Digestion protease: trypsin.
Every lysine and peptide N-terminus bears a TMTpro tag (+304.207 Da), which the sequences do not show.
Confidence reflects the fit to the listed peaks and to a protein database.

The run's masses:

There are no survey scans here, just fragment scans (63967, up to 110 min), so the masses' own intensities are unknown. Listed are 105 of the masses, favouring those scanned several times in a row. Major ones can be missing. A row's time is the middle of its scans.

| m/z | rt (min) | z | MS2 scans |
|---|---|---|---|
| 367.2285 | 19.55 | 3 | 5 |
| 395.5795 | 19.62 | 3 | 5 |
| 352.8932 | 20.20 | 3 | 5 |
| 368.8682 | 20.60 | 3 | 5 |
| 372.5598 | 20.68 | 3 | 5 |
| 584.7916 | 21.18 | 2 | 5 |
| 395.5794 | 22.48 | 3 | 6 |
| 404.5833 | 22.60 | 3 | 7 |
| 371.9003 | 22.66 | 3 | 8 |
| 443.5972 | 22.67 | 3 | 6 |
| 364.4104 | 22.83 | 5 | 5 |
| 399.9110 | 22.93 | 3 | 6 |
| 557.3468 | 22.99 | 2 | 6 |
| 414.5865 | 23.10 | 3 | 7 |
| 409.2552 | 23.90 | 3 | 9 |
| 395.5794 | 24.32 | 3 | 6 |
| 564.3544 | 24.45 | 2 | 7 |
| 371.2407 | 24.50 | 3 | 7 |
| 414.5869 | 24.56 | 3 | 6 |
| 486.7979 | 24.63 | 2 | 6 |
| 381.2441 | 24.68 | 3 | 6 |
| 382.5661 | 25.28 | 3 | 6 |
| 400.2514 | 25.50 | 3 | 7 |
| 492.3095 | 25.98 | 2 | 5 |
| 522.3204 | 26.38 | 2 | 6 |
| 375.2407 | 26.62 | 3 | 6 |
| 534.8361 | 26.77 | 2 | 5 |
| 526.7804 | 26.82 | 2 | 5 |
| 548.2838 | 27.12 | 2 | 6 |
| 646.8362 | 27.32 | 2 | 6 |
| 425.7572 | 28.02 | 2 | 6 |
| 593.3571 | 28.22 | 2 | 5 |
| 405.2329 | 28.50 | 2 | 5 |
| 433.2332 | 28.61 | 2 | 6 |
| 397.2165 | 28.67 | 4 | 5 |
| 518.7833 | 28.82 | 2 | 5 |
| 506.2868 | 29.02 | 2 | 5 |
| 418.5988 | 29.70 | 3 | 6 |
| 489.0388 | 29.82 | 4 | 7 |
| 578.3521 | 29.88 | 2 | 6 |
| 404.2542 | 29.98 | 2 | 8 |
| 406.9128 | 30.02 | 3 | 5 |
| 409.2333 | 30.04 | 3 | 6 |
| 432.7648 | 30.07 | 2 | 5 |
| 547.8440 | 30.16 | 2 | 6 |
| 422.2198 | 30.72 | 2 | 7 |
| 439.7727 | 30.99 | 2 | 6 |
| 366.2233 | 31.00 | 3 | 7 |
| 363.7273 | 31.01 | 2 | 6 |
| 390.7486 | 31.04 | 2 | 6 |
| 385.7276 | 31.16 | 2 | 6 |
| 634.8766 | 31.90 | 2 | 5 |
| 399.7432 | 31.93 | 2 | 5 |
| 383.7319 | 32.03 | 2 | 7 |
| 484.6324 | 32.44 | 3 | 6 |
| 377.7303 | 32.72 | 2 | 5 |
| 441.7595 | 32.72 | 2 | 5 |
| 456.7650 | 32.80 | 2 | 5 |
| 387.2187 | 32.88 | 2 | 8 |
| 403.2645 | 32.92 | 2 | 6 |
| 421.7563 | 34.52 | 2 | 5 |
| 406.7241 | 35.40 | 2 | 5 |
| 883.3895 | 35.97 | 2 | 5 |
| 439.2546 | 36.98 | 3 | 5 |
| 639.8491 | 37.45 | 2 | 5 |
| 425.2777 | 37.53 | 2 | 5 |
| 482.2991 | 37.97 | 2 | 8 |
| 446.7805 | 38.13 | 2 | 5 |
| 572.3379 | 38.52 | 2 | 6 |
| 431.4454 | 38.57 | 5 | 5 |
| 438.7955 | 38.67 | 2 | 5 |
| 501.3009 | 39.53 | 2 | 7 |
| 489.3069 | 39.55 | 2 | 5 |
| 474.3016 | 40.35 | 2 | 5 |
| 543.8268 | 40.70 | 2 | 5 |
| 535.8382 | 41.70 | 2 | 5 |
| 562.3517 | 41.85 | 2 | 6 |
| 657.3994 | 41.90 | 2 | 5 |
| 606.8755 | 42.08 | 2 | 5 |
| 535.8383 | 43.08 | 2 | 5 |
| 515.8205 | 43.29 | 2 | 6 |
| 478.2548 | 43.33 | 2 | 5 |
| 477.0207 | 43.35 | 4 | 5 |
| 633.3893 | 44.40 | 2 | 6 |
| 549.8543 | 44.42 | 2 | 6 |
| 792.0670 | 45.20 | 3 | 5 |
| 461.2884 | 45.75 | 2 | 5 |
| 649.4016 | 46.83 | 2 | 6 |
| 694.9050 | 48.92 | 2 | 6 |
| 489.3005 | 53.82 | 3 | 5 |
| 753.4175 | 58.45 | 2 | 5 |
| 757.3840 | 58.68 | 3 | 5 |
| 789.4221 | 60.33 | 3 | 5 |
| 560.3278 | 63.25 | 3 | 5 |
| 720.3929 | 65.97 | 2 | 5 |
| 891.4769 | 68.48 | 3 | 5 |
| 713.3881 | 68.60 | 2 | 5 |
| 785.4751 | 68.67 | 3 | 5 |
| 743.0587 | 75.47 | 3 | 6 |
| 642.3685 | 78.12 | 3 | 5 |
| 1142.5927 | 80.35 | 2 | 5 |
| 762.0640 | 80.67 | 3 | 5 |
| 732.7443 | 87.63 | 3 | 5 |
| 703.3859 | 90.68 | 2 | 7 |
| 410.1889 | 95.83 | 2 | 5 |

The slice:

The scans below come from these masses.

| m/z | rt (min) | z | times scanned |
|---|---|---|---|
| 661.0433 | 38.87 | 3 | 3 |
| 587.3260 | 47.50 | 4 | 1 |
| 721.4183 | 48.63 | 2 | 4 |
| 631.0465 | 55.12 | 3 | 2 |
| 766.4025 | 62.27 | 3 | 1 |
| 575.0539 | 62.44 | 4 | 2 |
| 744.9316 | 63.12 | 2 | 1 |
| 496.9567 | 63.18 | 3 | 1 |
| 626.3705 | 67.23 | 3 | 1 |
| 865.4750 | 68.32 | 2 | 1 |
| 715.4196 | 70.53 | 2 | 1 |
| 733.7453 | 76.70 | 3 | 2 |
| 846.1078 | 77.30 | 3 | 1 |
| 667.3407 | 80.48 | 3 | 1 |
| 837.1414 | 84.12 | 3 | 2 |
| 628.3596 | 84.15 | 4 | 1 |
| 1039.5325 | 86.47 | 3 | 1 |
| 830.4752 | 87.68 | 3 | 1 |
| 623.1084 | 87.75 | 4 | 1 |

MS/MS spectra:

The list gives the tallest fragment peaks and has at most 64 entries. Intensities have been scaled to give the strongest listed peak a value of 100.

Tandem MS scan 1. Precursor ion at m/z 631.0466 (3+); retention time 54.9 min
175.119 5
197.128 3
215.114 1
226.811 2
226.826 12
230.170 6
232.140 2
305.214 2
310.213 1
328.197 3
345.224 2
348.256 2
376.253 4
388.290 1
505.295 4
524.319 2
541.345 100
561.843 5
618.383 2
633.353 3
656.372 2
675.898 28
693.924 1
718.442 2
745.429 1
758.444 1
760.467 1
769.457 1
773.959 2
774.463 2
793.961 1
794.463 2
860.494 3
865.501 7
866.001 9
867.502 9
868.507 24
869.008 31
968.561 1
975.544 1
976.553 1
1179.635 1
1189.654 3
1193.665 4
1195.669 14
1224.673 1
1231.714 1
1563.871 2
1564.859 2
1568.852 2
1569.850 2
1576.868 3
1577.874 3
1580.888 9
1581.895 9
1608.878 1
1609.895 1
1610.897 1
Peak annotations: 175.119 [y1+ +R], 232.140 [y2+ +G], 345.224 [y3+ +I], 541.345 [y5+ +PV], 656.372 [y6+ +D], 769.457 [y7+ +L], 693.924 [y10++ +QGK], 758.444 [y11++ +E], 376.253 [b1+ +A], 505.295 [b2+ +E], 633.353 [b3+ +Q], 561.843 [b5++ +GK], 618.383 [b6++ +L], 675.898 [b7++ +D], 773.959 [b9++ +PV], 215.114 [y2-NH3+], 328.197 [y3-NH3+], 524.319 [y5-NH3+], 348.256 [a1+], 197.128 [int(PV)], 310.213 [int(PVI)], 718.442 [int(GKLD)], 305.214 [whole tag], 774.463 [b9++ isotope]
Potential peptides:
* AEQGKLDPVIGR	secure

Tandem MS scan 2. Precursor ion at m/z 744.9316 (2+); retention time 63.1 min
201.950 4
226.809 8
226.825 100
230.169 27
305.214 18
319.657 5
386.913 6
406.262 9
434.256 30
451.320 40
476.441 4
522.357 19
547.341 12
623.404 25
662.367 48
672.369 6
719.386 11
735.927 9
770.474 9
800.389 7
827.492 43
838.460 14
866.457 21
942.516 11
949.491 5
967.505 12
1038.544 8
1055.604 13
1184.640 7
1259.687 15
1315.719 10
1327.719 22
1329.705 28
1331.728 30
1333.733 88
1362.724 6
Peak annotations: 451.320 [y1+ +K], 522.357 [y2+ +A], 623.404 [y3+ +T], 770.474 [y4+ +F], 827.492 [y5+ +G], 942.516 [y6+ +D], 1055.604 [y7+ +L], 434.256 [b1+ +E], 547.341 [b2+ +L], 662.367 [b3+ +D], 719.386 [b4+ +G], 866.457 [b5+ +F], 967.505 [b6+ +T], 1038.544 [b7+ +A], 949.491 [b6-H2O+], 406.262 [a1+], 838.460 [a5+], 735.927 [parent-H2O++], 305.214 [whole tag]
Potential peptides:
* ELDGFTAK	secure

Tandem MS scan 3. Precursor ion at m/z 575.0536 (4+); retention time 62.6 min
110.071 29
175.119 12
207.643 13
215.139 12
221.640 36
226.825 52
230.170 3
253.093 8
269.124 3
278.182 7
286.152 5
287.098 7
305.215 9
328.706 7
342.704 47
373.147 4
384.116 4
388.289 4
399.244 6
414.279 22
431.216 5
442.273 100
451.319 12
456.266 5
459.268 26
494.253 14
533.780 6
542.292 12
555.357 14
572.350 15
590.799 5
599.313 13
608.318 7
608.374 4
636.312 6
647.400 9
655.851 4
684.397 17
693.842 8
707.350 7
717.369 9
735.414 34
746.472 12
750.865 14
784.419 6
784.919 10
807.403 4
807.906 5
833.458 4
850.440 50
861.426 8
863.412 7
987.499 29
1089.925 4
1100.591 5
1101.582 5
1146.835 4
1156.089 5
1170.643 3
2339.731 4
Peak annotations: 175.119 [y1+ +R], 459.268 [y4+ +GVQ], 572.350 [y5+ +L], 735.414 [y6+ +Y], 850.440 [y7+ +D], 987.499 [y8+ +H], 494.253 [y8++], 1100.591 [y9+ +L], 693.842 [y12++ +GDN], 750.865 [y13++ +N], 807.403 [y14++ +I], 442.273 [b1+ +H], 221.640 [b1++], 555.357 [b2+ +I], 278.182 [b2++], 684.397 [b3+ +E], 342.704 [b3++], 399.244 [b4++ +I], 456.266 [b5++ +N], 542.292 [b7++ +GD], 599.313 [b8++ +N], 655.851 [b9++ +L], 286.152 [y2-NH3+], 533.780 [b7-NH3++], 590.799 [b8-NH3++], 414.279 [a1+], 253.093 [int(HD)], 287.098 [int(NGD)], 110.071 [imm H], 305.215 [whole tag], 807.906 [y14++ isotope]
Potential peptides:
* HIEINGDNLHDYLGVQR	secure

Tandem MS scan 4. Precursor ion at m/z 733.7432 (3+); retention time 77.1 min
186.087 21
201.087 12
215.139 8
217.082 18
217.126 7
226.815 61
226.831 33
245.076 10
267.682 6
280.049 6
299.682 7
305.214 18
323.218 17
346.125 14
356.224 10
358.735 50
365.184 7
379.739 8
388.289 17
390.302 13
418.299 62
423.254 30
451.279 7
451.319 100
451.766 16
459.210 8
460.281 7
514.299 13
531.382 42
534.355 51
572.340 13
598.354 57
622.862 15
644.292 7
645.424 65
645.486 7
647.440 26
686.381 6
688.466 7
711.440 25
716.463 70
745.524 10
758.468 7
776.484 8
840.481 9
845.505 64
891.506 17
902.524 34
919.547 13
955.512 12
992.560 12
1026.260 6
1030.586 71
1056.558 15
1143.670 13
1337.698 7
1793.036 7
Peak annotations: 451.319 [y1+ +K], 598.354 [y2+ +M[Oxidation]], 299.682 [y2++], 711.440 [y3+ +L], 356.224 [y3++], 840.481 [y4+ +E], 955.512 [y5+ +D], 1056.558 [y6+ +T], 418.299 [b1+ +I], 531.382 [b2+ +I], 645.424 [b3+ +N], 716.463 [b4+ +A], 845.505 [b5+ +E], 902.524 [b6+ +G], 1030.586 [b7+ +Q], 1143.670 [b8+ +L], 534.355 [y2-CH4SO+], 267.682 [y2-CH4SO++], 647.440 [y3-CH4SO+], 776.484 [y4-CH4SO+], 891.506 [y5-CH4SO+], 992.560 [y6-CH4SO+], 1337.698 [y9-NH3+], 390.302 [a1+], 688.466 [a4+], 186.087 [int(NA)], 201.087 [int(AE)], 215.139 [int(LT)], 217.082 [int(TD)], 245.076 [int(DE)], 346.125 [int(TDE)], 459.210 [int(LTDE)], 305.214 [whole tag]
Potential peptides:
* IINAEGQLTDELM[Oxidation]K	secure

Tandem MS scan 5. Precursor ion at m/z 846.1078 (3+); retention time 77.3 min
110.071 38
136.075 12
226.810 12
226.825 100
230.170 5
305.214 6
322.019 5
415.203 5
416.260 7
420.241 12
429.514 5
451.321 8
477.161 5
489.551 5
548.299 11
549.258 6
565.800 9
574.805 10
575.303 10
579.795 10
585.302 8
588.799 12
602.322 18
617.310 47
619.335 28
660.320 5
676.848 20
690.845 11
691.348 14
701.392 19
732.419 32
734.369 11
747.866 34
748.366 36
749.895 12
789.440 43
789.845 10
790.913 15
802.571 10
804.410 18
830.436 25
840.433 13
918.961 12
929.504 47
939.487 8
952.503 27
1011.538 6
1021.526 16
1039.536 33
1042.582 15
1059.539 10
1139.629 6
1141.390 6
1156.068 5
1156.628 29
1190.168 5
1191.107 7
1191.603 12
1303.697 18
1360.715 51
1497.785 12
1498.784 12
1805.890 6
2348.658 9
Peak annotations: 416.260 [y3+ +QIR], 602.322 [y5+ +GE], 701.392 [y6+ +V], 830.436 [y7+ +E], 929.504 [y8+ +V], 1042.582 [y9+ +I], 1156.628 [y10+ +N], 1303.697 [y11+ +F], 1360.715 [y12+ +G], 1497.785 [y13+ +H], 420.241 [b1+ +D], 548.299 [b3+ +GA], 619.335 [b4+ +A], 732.419 [b5+ +L], 789.440 [b6+ +G], 952.503 [b7+ +Y], 1039.536 [b8+ +S], 588.799 [b9++ +H], 617.310 [b10++ +G], 690.845 [b11++ +F], 747.866 [b12++ +N], 804.410 [b13++ +I], 585.302 [y5-NH3+], 1021.526 [b8-H2O+], 579.795 [b9-H2O++], 1011.538 [a8+], 840.433 [parent-NH3+++], 110.071 [imm H], 136.075 [imm Y], 305.214 [whole tag], 691.348 [b11++ isotope], 748.366 [b12++ isotope], 1498.784 [y13+ isotope]
Potential peptides:
* DGAALGYSHGFNIVEVGEQIR	secure

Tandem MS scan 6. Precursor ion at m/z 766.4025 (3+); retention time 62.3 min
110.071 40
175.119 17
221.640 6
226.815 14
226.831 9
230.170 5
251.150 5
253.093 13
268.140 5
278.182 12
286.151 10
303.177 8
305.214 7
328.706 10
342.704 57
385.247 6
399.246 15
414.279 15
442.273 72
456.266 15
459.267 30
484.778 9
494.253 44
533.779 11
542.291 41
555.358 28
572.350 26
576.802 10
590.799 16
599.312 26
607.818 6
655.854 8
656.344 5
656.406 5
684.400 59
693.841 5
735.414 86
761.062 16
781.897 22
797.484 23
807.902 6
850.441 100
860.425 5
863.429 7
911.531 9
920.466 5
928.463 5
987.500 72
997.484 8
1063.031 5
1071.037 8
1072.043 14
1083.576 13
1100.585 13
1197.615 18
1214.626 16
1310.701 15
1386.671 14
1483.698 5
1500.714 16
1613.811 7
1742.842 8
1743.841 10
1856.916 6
Same neutral mass as scan 3, at another charge and at about the same time. Recurring here: scan 3's y4+, y5+, y6+, y7+, y8+, y8++, y9+ and y12++.
Peak annotations: 175.119 [y1+ +R], 303.177 [y2+ +Q], 459.267 [y4+ +GV], 572.350 [y5+ +L], 735.414 [y6+ +Y], 850.441 [y7+ +D], 987.500 [y8+ +H], 494.253 [y8++], 1100.585 [y9+ +L], 1214.626 [y10+ +N], 607.818 [y10++], 1386.671 [y12+ +GD], 693.841 [y12++], 1500.714 [y13+ +N], 1613.811 [y14+ +I], 1742.842 [y15+ +E], 928.463 [y16++ +I], 442.273 [b1+ +H], 221.640 [b1++], 555.358 [b2+ +I], 278.182 [b2++], 684.400 [b3+ +E], 342.704 [b3++], 797.484 [b4+ +I], 399.246 [b4++], 911.531 [b5+ +N], 456.266 [b5++], 484.778 [b6++ +G], 1083.576 [b7+ +D], 542.291 [b7++], 1197.615 [b8+ +N], 599.312 [b8++], 1310.701 [b9+ +L], 655.854 [b9++], 781.897 [b11++ +HD], 863.429 [b12++ +Y], 286.151 [y2-NH3+], 1483.698 [y13-NH3+], 533.779 [b7-NH3++], 590.799 [b8-NH3++], 414.279 [a1+], 656.406 [a3+], 251.150 [int(LH)], 253.093 [int(HD)], 110.071 [imm H], 305.214 [whole tag], 1743.841 [y15+ isotope]
Potential peptides:
* HIEINGDNLHDYLGVQR	secure

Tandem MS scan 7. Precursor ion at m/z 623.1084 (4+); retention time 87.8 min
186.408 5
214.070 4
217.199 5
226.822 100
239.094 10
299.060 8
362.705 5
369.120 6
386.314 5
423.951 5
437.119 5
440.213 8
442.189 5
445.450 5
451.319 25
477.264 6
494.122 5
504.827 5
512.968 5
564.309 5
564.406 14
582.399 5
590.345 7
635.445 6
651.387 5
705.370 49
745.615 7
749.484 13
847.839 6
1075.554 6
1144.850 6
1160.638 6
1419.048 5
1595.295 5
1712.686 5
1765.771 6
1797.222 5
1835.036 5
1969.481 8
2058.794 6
Peak annotations: 451.319 [y1+ +K], 564.406 [y2+ +L], 635.445 [y3+ +A], 749.484 [y4+ +N], 651.387 [y9++], 477.264 [b2+ +GD], 590.345 [b3+ +I], 705.370 [b4+ +D], 1075.554 [b8+], 440.213 [int(PVDQ)]
Potential peptides:
* GDIDIADALPVDQLNALK	secure

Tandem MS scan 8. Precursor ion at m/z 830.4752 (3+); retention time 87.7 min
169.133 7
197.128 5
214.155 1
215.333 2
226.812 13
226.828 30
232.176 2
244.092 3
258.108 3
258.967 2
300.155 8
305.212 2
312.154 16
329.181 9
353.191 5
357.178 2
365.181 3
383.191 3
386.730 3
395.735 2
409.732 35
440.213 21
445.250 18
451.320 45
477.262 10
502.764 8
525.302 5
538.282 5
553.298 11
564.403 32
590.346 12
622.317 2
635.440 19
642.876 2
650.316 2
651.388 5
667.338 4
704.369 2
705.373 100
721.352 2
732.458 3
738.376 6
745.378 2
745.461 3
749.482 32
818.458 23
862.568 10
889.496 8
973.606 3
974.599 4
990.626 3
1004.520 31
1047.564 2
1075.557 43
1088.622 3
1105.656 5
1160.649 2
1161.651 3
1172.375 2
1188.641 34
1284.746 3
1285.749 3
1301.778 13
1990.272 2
Same neutral mass as scan 7, at another charge and at about the same time. The peaks in common include scan 7's b3+, b4+, b8+, y1+, y2+, y3+, y4+ and y9++.
Peak annotations: 451.320 [y1+ +K], 564.403 [y2+ +L], 635.440 [y3+ +A], 749.482 [y4+ +N], 862.568 [y5+ +L], 990.626 [y6+ +Q], 1105.656 [y7+ +D], 1301.778 [y9+ +PV], 651.388 [y9++], 477.262 [b2+ +GD], 590.346 [b3+ +I], 705.373 [b4+ +D], 818.458 [b5+ +I], 889.496 [b6+ +A], 1004.520 [b7+ +D], 1075.557 [b8+ +A], 1188.641 [b9+ +L], 732.458 [y4-NH3+], 973.606 [y6-NH3+], 1088.622 [y7-NH3+], 1284.746 [y9-NH3+], 642.876 [y9-NH3++], 1047.564 [a8+], 1160.649 [a9+], 169.133 [int(PV-CO)], 197.128 [int(PV)], 244.092 [int(DQ)], 258.108 [int(ADA)], 300.155 [int(DIA)], 312.154 [int(PVD)], 357.178 [int(DQL)], 440.213 [int(PVDQ)], 553.298 [int(PVDQL)], 667.338 [int(PVDQLN)], 305.212 [whole tag], 1161.651 [a9+ isotope], 1285.749 [y9-NH3+ isotope]
Potential peptides:
* GDIDIADALPVDQLNALK	secure

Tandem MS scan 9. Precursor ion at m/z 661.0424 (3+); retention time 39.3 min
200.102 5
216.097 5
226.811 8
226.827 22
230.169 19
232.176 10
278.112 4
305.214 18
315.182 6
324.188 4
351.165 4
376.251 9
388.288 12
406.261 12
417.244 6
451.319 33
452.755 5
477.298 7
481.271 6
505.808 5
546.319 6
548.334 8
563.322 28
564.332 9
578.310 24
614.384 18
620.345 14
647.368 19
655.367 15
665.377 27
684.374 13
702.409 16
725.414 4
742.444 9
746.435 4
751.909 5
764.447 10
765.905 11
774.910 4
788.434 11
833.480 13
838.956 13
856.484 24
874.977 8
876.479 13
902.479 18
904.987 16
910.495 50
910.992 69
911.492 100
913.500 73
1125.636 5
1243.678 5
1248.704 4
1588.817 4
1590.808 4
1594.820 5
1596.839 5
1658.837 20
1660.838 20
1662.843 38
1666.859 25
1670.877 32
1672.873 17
Peak annotations: 451.319 [y1+ +K], 614.384 [y2+ +Y], 742.444 [y3+ +Q], 856.484 [y4+ +N], 702.409 [y6++ +KN[Deamidated]], 788.434 [y8++ +GD], 406.261 [b1+ +T], 578.310 [b3+ +GD], 505.808 [b4++ +K], 1125.636 [b5+ +N[Deamidated]], 563.322 [b5++], 620.345 [b6++ +N], 684.374 [b7++ +Q], 765.905 [b8++ +Y], 725.414 [y3-NH3+], 655.367 [parent-NH3+++], 305.214 [whole tag]
Potential peptides:
* TGDKN[Deamidated]NQYK	secure

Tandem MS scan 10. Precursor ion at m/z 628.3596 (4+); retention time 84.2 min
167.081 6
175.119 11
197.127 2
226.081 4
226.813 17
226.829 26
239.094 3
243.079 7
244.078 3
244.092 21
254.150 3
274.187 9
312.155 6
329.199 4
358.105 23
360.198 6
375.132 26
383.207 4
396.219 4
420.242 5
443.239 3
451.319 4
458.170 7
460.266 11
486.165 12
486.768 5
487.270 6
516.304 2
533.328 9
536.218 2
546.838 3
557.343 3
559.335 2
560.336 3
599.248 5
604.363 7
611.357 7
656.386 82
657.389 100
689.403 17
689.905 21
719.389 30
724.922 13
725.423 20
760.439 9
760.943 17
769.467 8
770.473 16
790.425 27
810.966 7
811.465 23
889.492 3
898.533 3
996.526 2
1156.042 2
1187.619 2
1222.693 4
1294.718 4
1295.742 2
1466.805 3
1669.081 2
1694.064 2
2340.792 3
Peak annotations: 175.119 [y1+ +R], 274.187 [y2+ +V], 546.838 [y7++], 611.357 [y8++ +E], 689.403 [y10++ +GV], 724.922 [y11++ +A], 760.439 [y12++ +A], 810.966 [y13++ +T], 420.242 [b1+ +D], 533.328 [b2+ +I], 604.363 [b3+ +A], 719.389 [b4+ +D], 790.425 [b5+ +A], 889.492 [b6+ +V], 689.905 [y10++ isotope], 725.423 [y11++ isotope], 760.943 [y12++ isotope], 811.465 [y13++ isotope]
Potential peptides:
* DIADAVTAAGVEVAKSEVR with an M+1 precursor	secure

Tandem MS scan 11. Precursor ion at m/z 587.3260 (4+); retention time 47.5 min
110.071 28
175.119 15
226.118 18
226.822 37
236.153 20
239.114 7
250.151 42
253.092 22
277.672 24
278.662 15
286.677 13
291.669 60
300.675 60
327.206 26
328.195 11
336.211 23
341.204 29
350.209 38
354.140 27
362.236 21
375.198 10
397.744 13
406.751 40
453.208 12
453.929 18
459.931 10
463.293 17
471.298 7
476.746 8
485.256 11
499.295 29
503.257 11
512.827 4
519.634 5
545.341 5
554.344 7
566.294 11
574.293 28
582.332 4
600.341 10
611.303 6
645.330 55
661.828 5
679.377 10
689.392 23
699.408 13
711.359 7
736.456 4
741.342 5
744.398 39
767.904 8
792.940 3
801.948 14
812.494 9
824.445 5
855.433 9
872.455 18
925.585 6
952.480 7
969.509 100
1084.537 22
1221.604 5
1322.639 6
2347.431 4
Peak annotations: 175.119 [y1+ +R], 375.198 [y3+ +AE], 503.257 [y4+ +Q], 574.293 [y5+ +A], 645.330 [y6+ +A], 744.398 [y7+ +V], 872.455 [y8+ +Q], 969.509 [y9+ +P], 485.256 [y9++], 1084.537 [y10+ +D], 1221.604 [y11+ +H], 611.303 [y11++], 1322.639 [y12+ +T], 661.828 [y12++], 711.359 [y13++ +V], 767.904 [y14++ +I], 824.445 [y15++ +I], 362.236 [b1+ +G], 499.295 [b2+ +H], 250.151 [b2++], 600.341 [b3+ +T], 300.675 [b3++], 699.408 [b4+ +V], 350.209 [b4++], 812.494 [b5+ +I], 406.751 [b5++], 925.585 [b6+ +I], 463.293 [b6++], 512.827 [b7++ +V], 689.392 [b10++ +THD], 459.931 [b10+++], 801.948 [b12++ +PQ], 855.433 [y8-NH3+], 952.480 [y9-NH3+], 476.746 [y9-NH3++], 582.332 [b3-H2O+], 291.669 [b3-H2O++], 341.204 [b4-H2O++], 397.744 [b5-H2O++], 554.344 [b8-H2O++], 792.940 [b12-H2O++], 471.298 [a2+], 226.118 [int(PQ)], 239.114 [int(HT)], 253.092 [int(HD)], 354.140 [int(THD)], 453.208 [int(VTHD)], 110.071 [imm H]
Potential peptides:
* GHTVIIVTHDPQVAAQAER	secure

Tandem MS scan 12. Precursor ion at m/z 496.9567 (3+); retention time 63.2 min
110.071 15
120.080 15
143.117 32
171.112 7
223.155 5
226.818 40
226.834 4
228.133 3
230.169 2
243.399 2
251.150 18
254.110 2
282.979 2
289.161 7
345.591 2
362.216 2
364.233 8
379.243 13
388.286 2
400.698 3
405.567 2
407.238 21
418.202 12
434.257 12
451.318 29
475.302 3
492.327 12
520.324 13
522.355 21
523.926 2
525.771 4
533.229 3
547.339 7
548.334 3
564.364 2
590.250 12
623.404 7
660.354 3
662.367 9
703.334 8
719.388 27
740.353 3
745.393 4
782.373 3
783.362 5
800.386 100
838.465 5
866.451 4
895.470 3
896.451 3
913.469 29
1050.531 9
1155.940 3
Same neutral mass as scan 2, at another charge and at about the same time. Recurring here: that scan's b1+, b2+, b3+, b4+, b5+, y1+, y2+ and y3+.
Peak annotations: 451.318 [y1+ +K], 522.355 [y2+ +A], 623.404 [y3+ +T], 434.257 [b1+ +E], 547.339 [b2+ +L], 662.367 [b3+ +D], 719.388 [b4+ +G], 866.451 [b5+ +F], 838.465 [a5+], 120.080 [imm F]
Potential peptides:
* ELDGFTAK	secure

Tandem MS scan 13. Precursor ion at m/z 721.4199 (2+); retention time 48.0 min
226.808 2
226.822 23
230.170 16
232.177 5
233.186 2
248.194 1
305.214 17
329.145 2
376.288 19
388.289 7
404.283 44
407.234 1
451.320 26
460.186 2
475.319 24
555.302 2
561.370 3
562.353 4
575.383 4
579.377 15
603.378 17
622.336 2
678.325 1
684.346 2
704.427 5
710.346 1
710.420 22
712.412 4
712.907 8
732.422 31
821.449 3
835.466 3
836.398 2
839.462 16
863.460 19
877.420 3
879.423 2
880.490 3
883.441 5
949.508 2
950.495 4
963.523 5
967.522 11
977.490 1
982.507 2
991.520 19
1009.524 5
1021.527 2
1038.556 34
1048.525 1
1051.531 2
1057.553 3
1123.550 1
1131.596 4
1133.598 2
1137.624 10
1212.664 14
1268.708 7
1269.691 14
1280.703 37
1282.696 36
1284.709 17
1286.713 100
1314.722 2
Peak annotations: 451.320 [y1+ +K], 579.377 [y2+ +Q], 710.420 [y3+ +M], 839.462 [y4+ +E], 967.522 [y5+ +Q], 1038.556 [y6+ +A], 404.283 [b1+ +V], 475.319 [b2+ +A], 603.378 [b3+ +Q], 732.422 [b4+ +E], 863.460 [b5+ +M], 991.520 [b6+ +Q], 561.370 [y2-H2O+], 562.353 [y2-NH3+], 821.449 [y4-H2O+], 949.508 [y5-H2O+], 950.495 [y5-NH3+], 1021.527 [y6-NH3+], 376.288 [a1+], 575.383 [a3+], 704.427 [a4+], 835.466 [a5+], 963.523 [a6+], 712.412 [parent-H2O++], 712.907 [parent-NH3++], 329.145 [int(AQE)], 460.186 [int(AQEM)], 305.214 [whole tag]
Potential peptides:
* VAQEMQK	secure

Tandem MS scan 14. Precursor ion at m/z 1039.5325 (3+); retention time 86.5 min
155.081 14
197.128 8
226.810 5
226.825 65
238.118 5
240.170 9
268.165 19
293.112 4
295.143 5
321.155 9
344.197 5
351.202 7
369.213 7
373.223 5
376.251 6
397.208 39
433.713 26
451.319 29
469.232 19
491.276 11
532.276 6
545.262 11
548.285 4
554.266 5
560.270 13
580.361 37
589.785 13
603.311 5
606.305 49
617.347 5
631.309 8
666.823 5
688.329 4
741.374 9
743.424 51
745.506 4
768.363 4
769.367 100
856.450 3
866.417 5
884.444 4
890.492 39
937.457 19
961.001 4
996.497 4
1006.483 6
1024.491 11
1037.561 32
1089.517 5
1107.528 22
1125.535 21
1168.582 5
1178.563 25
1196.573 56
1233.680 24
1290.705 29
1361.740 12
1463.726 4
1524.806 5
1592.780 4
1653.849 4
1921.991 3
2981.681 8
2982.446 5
Peak annotations: 451.319 [y1+ +K], 580.361 [y2+ +E], 743.424 [y3+ +Y], 890.492 [y4+ +F], 1037.561 [y5+ +F], 1233.680 [y7+ +PV], 617.347 [y7++], 1290.705 [y8+ +G], 1361.740 [y9+ +A], 1524.806 [y10+ +Y], 1653.849 [y11+ +E], 961.001 [y14++ +PGI], 376.251 [b1+ +A], 491.276 [b2+ +D], 606.305 [b3+ +D], 769.367 [b4+ +Y], 866.417 [b5+ +P], 937.457 [b6+ +A], 1024.491 [b7+ +S], 1125.535 [b8+ +T], 1196.573 [b9+ +A], 1463.726 [b12+ +PGI], 1592.780 [b13+ +E], 1006.483 [b7-H2O+], 1107.528 [b8-H2O+], 1178.563 [b9-H2O+], 741.374 [a4+], 996.497 [a7+], 1168.582 [a9+], 155.081 [int(PG)], 197.128 [int(PV)], 268.165 [int(PGI)], 293.112 [int(EY)], 295.143 [int(FF)], 344.197 [int(PVF)], 397.208 [int(PGIE)], 560.270 [int(PGIEY)], 631.309 [int(PGIEYA)]
Potential peptides:
* ADDYPASTAPGIEYAGPVFFYEK	secure

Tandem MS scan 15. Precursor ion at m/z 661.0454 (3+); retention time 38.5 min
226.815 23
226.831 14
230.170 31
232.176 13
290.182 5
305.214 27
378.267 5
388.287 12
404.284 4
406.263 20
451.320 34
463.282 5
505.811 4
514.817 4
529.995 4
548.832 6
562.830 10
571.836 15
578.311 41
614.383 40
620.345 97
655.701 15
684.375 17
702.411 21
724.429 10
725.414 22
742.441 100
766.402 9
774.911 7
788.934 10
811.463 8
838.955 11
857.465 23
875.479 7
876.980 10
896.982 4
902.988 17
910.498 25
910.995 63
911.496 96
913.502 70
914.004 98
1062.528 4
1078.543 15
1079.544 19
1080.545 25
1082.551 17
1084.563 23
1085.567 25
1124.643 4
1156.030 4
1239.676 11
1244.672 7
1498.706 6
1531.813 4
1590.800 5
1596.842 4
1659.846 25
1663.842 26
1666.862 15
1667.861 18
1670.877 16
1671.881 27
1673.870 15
Same precursor as scan 9. A modification may sit on another residue here, which would move the fragments between the two sites. The peaks in common include that scan's b3+, b4++, b6++, b7++, y1+, y2+, y3+ and y6++.
Peak annotations: 451.320 [y1+ +K], 614.383 [y2+ +Y], 742.441 [y3+ +Q], 857.465 [y4+ +N[Deamidated]], 702.411 [y6++ +KN], 406.263 [b1+ +T], 463.282 [b2+ +G], 578.311 [b3+ +D], 505.811 [b4++ +K], 562.830 [b5++ +N], 1239.676 [b6+ +N[Deamidated]], 620.345 [b6++], 684.375 [b7++ +Q], 724.429 [y3-H2O+], 725.414 [y3-NH3+], 378.267 [a1+], 305.214 [whole tag]
Potential peptides:
* TGDKNN[Deamidated]QYK	secure

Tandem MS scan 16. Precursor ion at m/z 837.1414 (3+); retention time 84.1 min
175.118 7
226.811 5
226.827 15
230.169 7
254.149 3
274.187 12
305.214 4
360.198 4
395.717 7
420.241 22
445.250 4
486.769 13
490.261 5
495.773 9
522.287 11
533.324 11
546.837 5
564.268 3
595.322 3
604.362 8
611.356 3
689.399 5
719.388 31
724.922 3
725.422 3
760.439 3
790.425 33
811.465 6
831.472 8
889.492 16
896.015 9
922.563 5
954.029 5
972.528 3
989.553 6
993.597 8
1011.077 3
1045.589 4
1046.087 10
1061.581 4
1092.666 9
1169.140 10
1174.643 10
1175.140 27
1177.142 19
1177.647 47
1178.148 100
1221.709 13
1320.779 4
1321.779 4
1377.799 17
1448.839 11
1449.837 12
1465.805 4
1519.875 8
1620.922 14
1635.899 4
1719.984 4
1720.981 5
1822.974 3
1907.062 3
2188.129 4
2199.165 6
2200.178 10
Peak annotations: 175.118 [y1+ +R], 274.187 [y2+ +V], 490.261 [y4+ +SE], 922.563 [y5+ +K], 993.597 [y6+ +A], 1092.666 [y7+ +V], 546.837 [y7++], 1221.709 [y8+ +E], 611.356 [y8++], 1320.779 [y9+ +V], 1377.799 [y10+ +G], 689.399 [y10++], 1448.839 [y11+ +A], 724.922 [y11++], 1519.875 [y12+ +A], 760.439 [y12++], 1620.922 [y13+ +T], 1719.984 [y14+ +V], 896.015 [y15++ +A], 1045.589 [y18++ +IAD], 420.241 [b1+ +D], 533.324 [b2+ +I], 604.362 [b3+ +A], 719.388 [b4+ +D], 790.425 [b5+ +A], 889.492 [b6+ +V], 1061.581 [b8+ +TA], 972.528 [b7-H2O+], 831.472 [parent-NH3+++], 305.214 [whole tag], 725.422 [y11++ isotope], 1321.779 [y9+ isotope], 1449.837 [y11+ isotope], 1720.981 [y14+ isotope]
Potential peptides:
* DIADAVTAAGVEVAKSEVR	secure

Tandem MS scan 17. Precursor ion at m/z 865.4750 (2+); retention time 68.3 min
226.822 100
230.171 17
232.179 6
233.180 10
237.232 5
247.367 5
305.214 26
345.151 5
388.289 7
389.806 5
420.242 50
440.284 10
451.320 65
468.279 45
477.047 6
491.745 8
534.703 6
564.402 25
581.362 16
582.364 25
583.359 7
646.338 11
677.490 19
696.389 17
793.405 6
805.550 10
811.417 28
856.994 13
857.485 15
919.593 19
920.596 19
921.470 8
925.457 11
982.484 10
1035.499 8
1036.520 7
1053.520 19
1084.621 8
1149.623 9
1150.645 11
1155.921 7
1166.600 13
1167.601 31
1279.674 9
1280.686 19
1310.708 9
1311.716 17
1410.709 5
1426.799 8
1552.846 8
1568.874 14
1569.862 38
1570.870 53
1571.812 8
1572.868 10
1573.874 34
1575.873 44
Peak annotations: 451.320 [y1+ +K], 582.364 [y2+ +M], 1084.621 [y6+], 1310.708 [y8+ +PE], 420.242 [b1+ +D], 646.338 [b3+ +PE], 793.405 [b4+ +F], 921.470 [b5+ +Q], 1035.499 [b6+ +N], 305.214 [whole tag]
Potential peptides:
* DPEFQNIMK	secure
Another precursor seems to contribute: YIDDNGALLK (2+), giving 564.402 [y2+], 581.362 [b2+], 677.490 [y3+], 696.389 [b3+], 805.550 [y5+], 811.417 [b4+], 919.593 [y6+], 925.457 [b5+], 982.484 [b6+], 1053.520 [b7+], 1166.600 [b8+]

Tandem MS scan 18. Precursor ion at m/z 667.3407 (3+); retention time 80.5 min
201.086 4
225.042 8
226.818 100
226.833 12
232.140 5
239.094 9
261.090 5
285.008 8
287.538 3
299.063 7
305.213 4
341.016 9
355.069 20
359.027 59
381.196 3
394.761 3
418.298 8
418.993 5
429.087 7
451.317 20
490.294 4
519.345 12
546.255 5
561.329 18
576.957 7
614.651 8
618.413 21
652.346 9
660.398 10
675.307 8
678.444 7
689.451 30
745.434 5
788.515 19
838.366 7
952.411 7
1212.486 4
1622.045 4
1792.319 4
Peak annotations: 232.140 [y2+ +GR], 546.255 [y5+ +QAD], 675.307 [y6+ +Q[Deamidated]], 838.366 [y7+ +Y], 952.411 [y8+ +N], 1212.486 [y10+ +ME], 519.345 [b2+ +TL], 618.413 [b3+ +V], 689.451 [b4+ +A], 788.515 [b5+ +V], 305.213 [whole tag]
Potential peptides:
* TLVAVMENYQ[Deamidated]QADGR	probable
* TLVAVMENYQQ[Deamidated]ADGR	outside chance

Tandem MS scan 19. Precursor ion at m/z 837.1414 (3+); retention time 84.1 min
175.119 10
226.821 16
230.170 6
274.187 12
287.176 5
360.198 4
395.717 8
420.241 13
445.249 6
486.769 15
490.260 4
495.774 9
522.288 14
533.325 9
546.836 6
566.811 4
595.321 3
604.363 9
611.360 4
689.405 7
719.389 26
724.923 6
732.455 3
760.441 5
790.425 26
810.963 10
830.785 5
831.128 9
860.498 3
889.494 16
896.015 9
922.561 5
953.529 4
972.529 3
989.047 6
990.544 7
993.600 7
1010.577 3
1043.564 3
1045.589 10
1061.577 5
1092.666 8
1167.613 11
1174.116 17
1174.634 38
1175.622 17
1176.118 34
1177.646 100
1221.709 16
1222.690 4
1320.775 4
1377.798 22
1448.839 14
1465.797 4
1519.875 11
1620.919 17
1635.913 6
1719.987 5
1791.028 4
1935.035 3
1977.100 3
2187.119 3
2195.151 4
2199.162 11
The same precursor as scan 16 and at about the same time. The peaks in common include that scan's y11+, y11++, y12+, y12++, y13+, y14+, y15++ and y18++.
Peak annotations: 175.119 [y1+ +R], 274.187 [y2+ +V], 490.260 [y4+ +SE], 922.561 [y5+ +K], 993.600 [y6+ +A], 1092.666 [y7+ +V], 546.836 [y7++], 1221.709 [y8+ +E], 611.360 [y8++], 1320.775 [y9+ +V], 1377.798 [y10+ +G], 689.405 [y10++], 1448.839 [y11+ +A], 724.923 [y11++], 1519.875 [y12+ +A], 760.441 [y12++], 1620.919 [y13+ +T], 810.963 [y13++], 1719.987 [y14+ +V], 860.498 [y14++], 1791.028 [y15+ +A], 896.015 [y15++], 953.529 [y16++ +D], 1977.100 [y17+ +A], 989.047 [y17++], 1045.589 [y18++ +I], 420.241 [b1+ +D], 533.325 [b2+ +I], 604.363 [b3+ +A], 719.389 [b4+ +D], 790.425 [b5+ +A], 889.494 [b6+ +V], 990.544 [b7+ +T], 1061.577 [b8+ +A], 1010.577 [b15++], 972.529 [b7-H2O+], 1043.564 [b8-H2O+], 732.455 [int(EVAK)]
Potential peptides:
* DIADAVTAAGVEVAKSEVR	secure

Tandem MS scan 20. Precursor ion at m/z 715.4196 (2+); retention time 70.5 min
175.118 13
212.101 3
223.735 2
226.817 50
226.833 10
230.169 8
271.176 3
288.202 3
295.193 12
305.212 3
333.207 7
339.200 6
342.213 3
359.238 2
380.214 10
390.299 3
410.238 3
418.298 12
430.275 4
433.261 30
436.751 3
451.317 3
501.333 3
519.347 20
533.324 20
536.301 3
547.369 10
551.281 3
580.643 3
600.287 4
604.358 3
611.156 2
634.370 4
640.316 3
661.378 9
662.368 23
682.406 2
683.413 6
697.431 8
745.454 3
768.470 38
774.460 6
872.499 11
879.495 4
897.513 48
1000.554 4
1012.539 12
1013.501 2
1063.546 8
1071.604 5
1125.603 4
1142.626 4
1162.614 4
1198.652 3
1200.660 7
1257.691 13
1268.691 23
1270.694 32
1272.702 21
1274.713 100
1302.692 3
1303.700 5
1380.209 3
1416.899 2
Peak annotations: 175.118 [y1+ +R], 288.202 [y2+ +L], 359.238 [y3+ +A], 430.275 [y4+ +A], 768.470 [y7+ +PLQ], 897.513 [y8+ +E], 1012.539 [y9+ +D], 418.298 [b1+ +L], 533.324 [b2+ +D], 662.368 [b3+ +E], 872.499 [b5+ +PL], 1000.554 [b6+ +Q], 1071.604 [b7+ +A], 1142.626 [b8+ +A], 271.176 [y2-NH3+], 342.213 [y3-NH3+], 879.495 [y8-H2O+], 1125.603 [b8-NH3+], 390.299 [a1+], 634.370 [a3+], 339.200 [int(PLQ)], 410.238 [int(PLQA)], 305.212 [whole tag]
Potential peptides:
* LDEPLQAALR	secure

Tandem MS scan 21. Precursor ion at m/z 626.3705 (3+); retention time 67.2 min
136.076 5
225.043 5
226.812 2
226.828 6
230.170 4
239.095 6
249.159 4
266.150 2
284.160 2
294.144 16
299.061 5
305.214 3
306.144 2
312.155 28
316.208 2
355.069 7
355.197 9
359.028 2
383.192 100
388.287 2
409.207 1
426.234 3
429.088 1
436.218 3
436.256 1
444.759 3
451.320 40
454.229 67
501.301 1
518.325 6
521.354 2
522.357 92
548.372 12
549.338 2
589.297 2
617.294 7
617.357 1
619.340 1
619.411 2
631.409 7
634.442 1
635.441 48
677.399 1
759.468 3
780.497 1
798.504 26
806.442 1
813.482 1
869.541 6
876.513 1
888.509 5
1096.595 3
Peak annotations: 451.320 [y1+ +K], 548.372 [y2+ +P], 619.411 [y3+ +A], 876.513 [y6+ +GAE], 518.325 [b3+ +GGV], 631.409 [b4+ +I], 759.468 [b5+ +Q], 888.509 [b6+ +E], 305.214 [whole tag]
Potential peptides:
* GGVIQEIGAEAPK	probable

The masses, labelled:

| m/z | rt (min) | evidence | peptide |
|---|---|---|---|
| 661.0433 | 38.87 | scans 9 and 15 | TGDKNN[Deamidated]QYK |
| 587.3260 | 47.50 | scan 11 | GHTVIIVTHDPQVAAQAER |
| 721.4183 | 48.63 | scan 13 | VAQEMQK |
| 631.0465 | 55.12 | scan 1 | AEQGKLDPVIGR |
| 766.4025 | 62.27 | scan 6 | HIEINGDNLHDYLGVQR |
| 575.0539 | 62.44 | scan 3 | HIEINGDNLHDYLGVQR |
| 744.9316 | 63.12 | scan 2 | ELDGFTAK |
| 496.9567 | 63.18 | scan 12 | ELDGFTAK |
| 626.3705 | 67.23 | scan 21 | GGVIQEIGAEAPK |
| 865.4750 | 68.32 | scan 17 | DPEFQNIMK |
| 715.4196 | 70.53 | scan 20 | LDEPLQAALR |
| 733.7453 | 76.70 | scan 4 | IINAEGQLTDELM[Oxidation]K |
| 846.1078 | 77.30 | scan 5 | DGAALGYSHGFNIVEVGEQIR |
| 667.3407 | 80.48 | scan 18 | TLVAVMENYQ[Deamidated]QADGR (site uncertain) |
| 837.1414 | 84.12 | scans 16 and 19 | DIADAVTAAGVEVAKSEVR |
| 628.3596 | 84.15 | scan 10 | DIADAVTAAGVEVAKSEVR with an M+1 precursor |
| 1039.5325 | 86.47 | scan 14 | ADDYPASTAPGIEYAGPVFFYEK |
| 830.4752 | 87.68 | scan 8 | GDIDIADALPVDQLNALK |
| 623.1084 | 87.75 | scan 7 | GDIDIADALPVDQLNALK |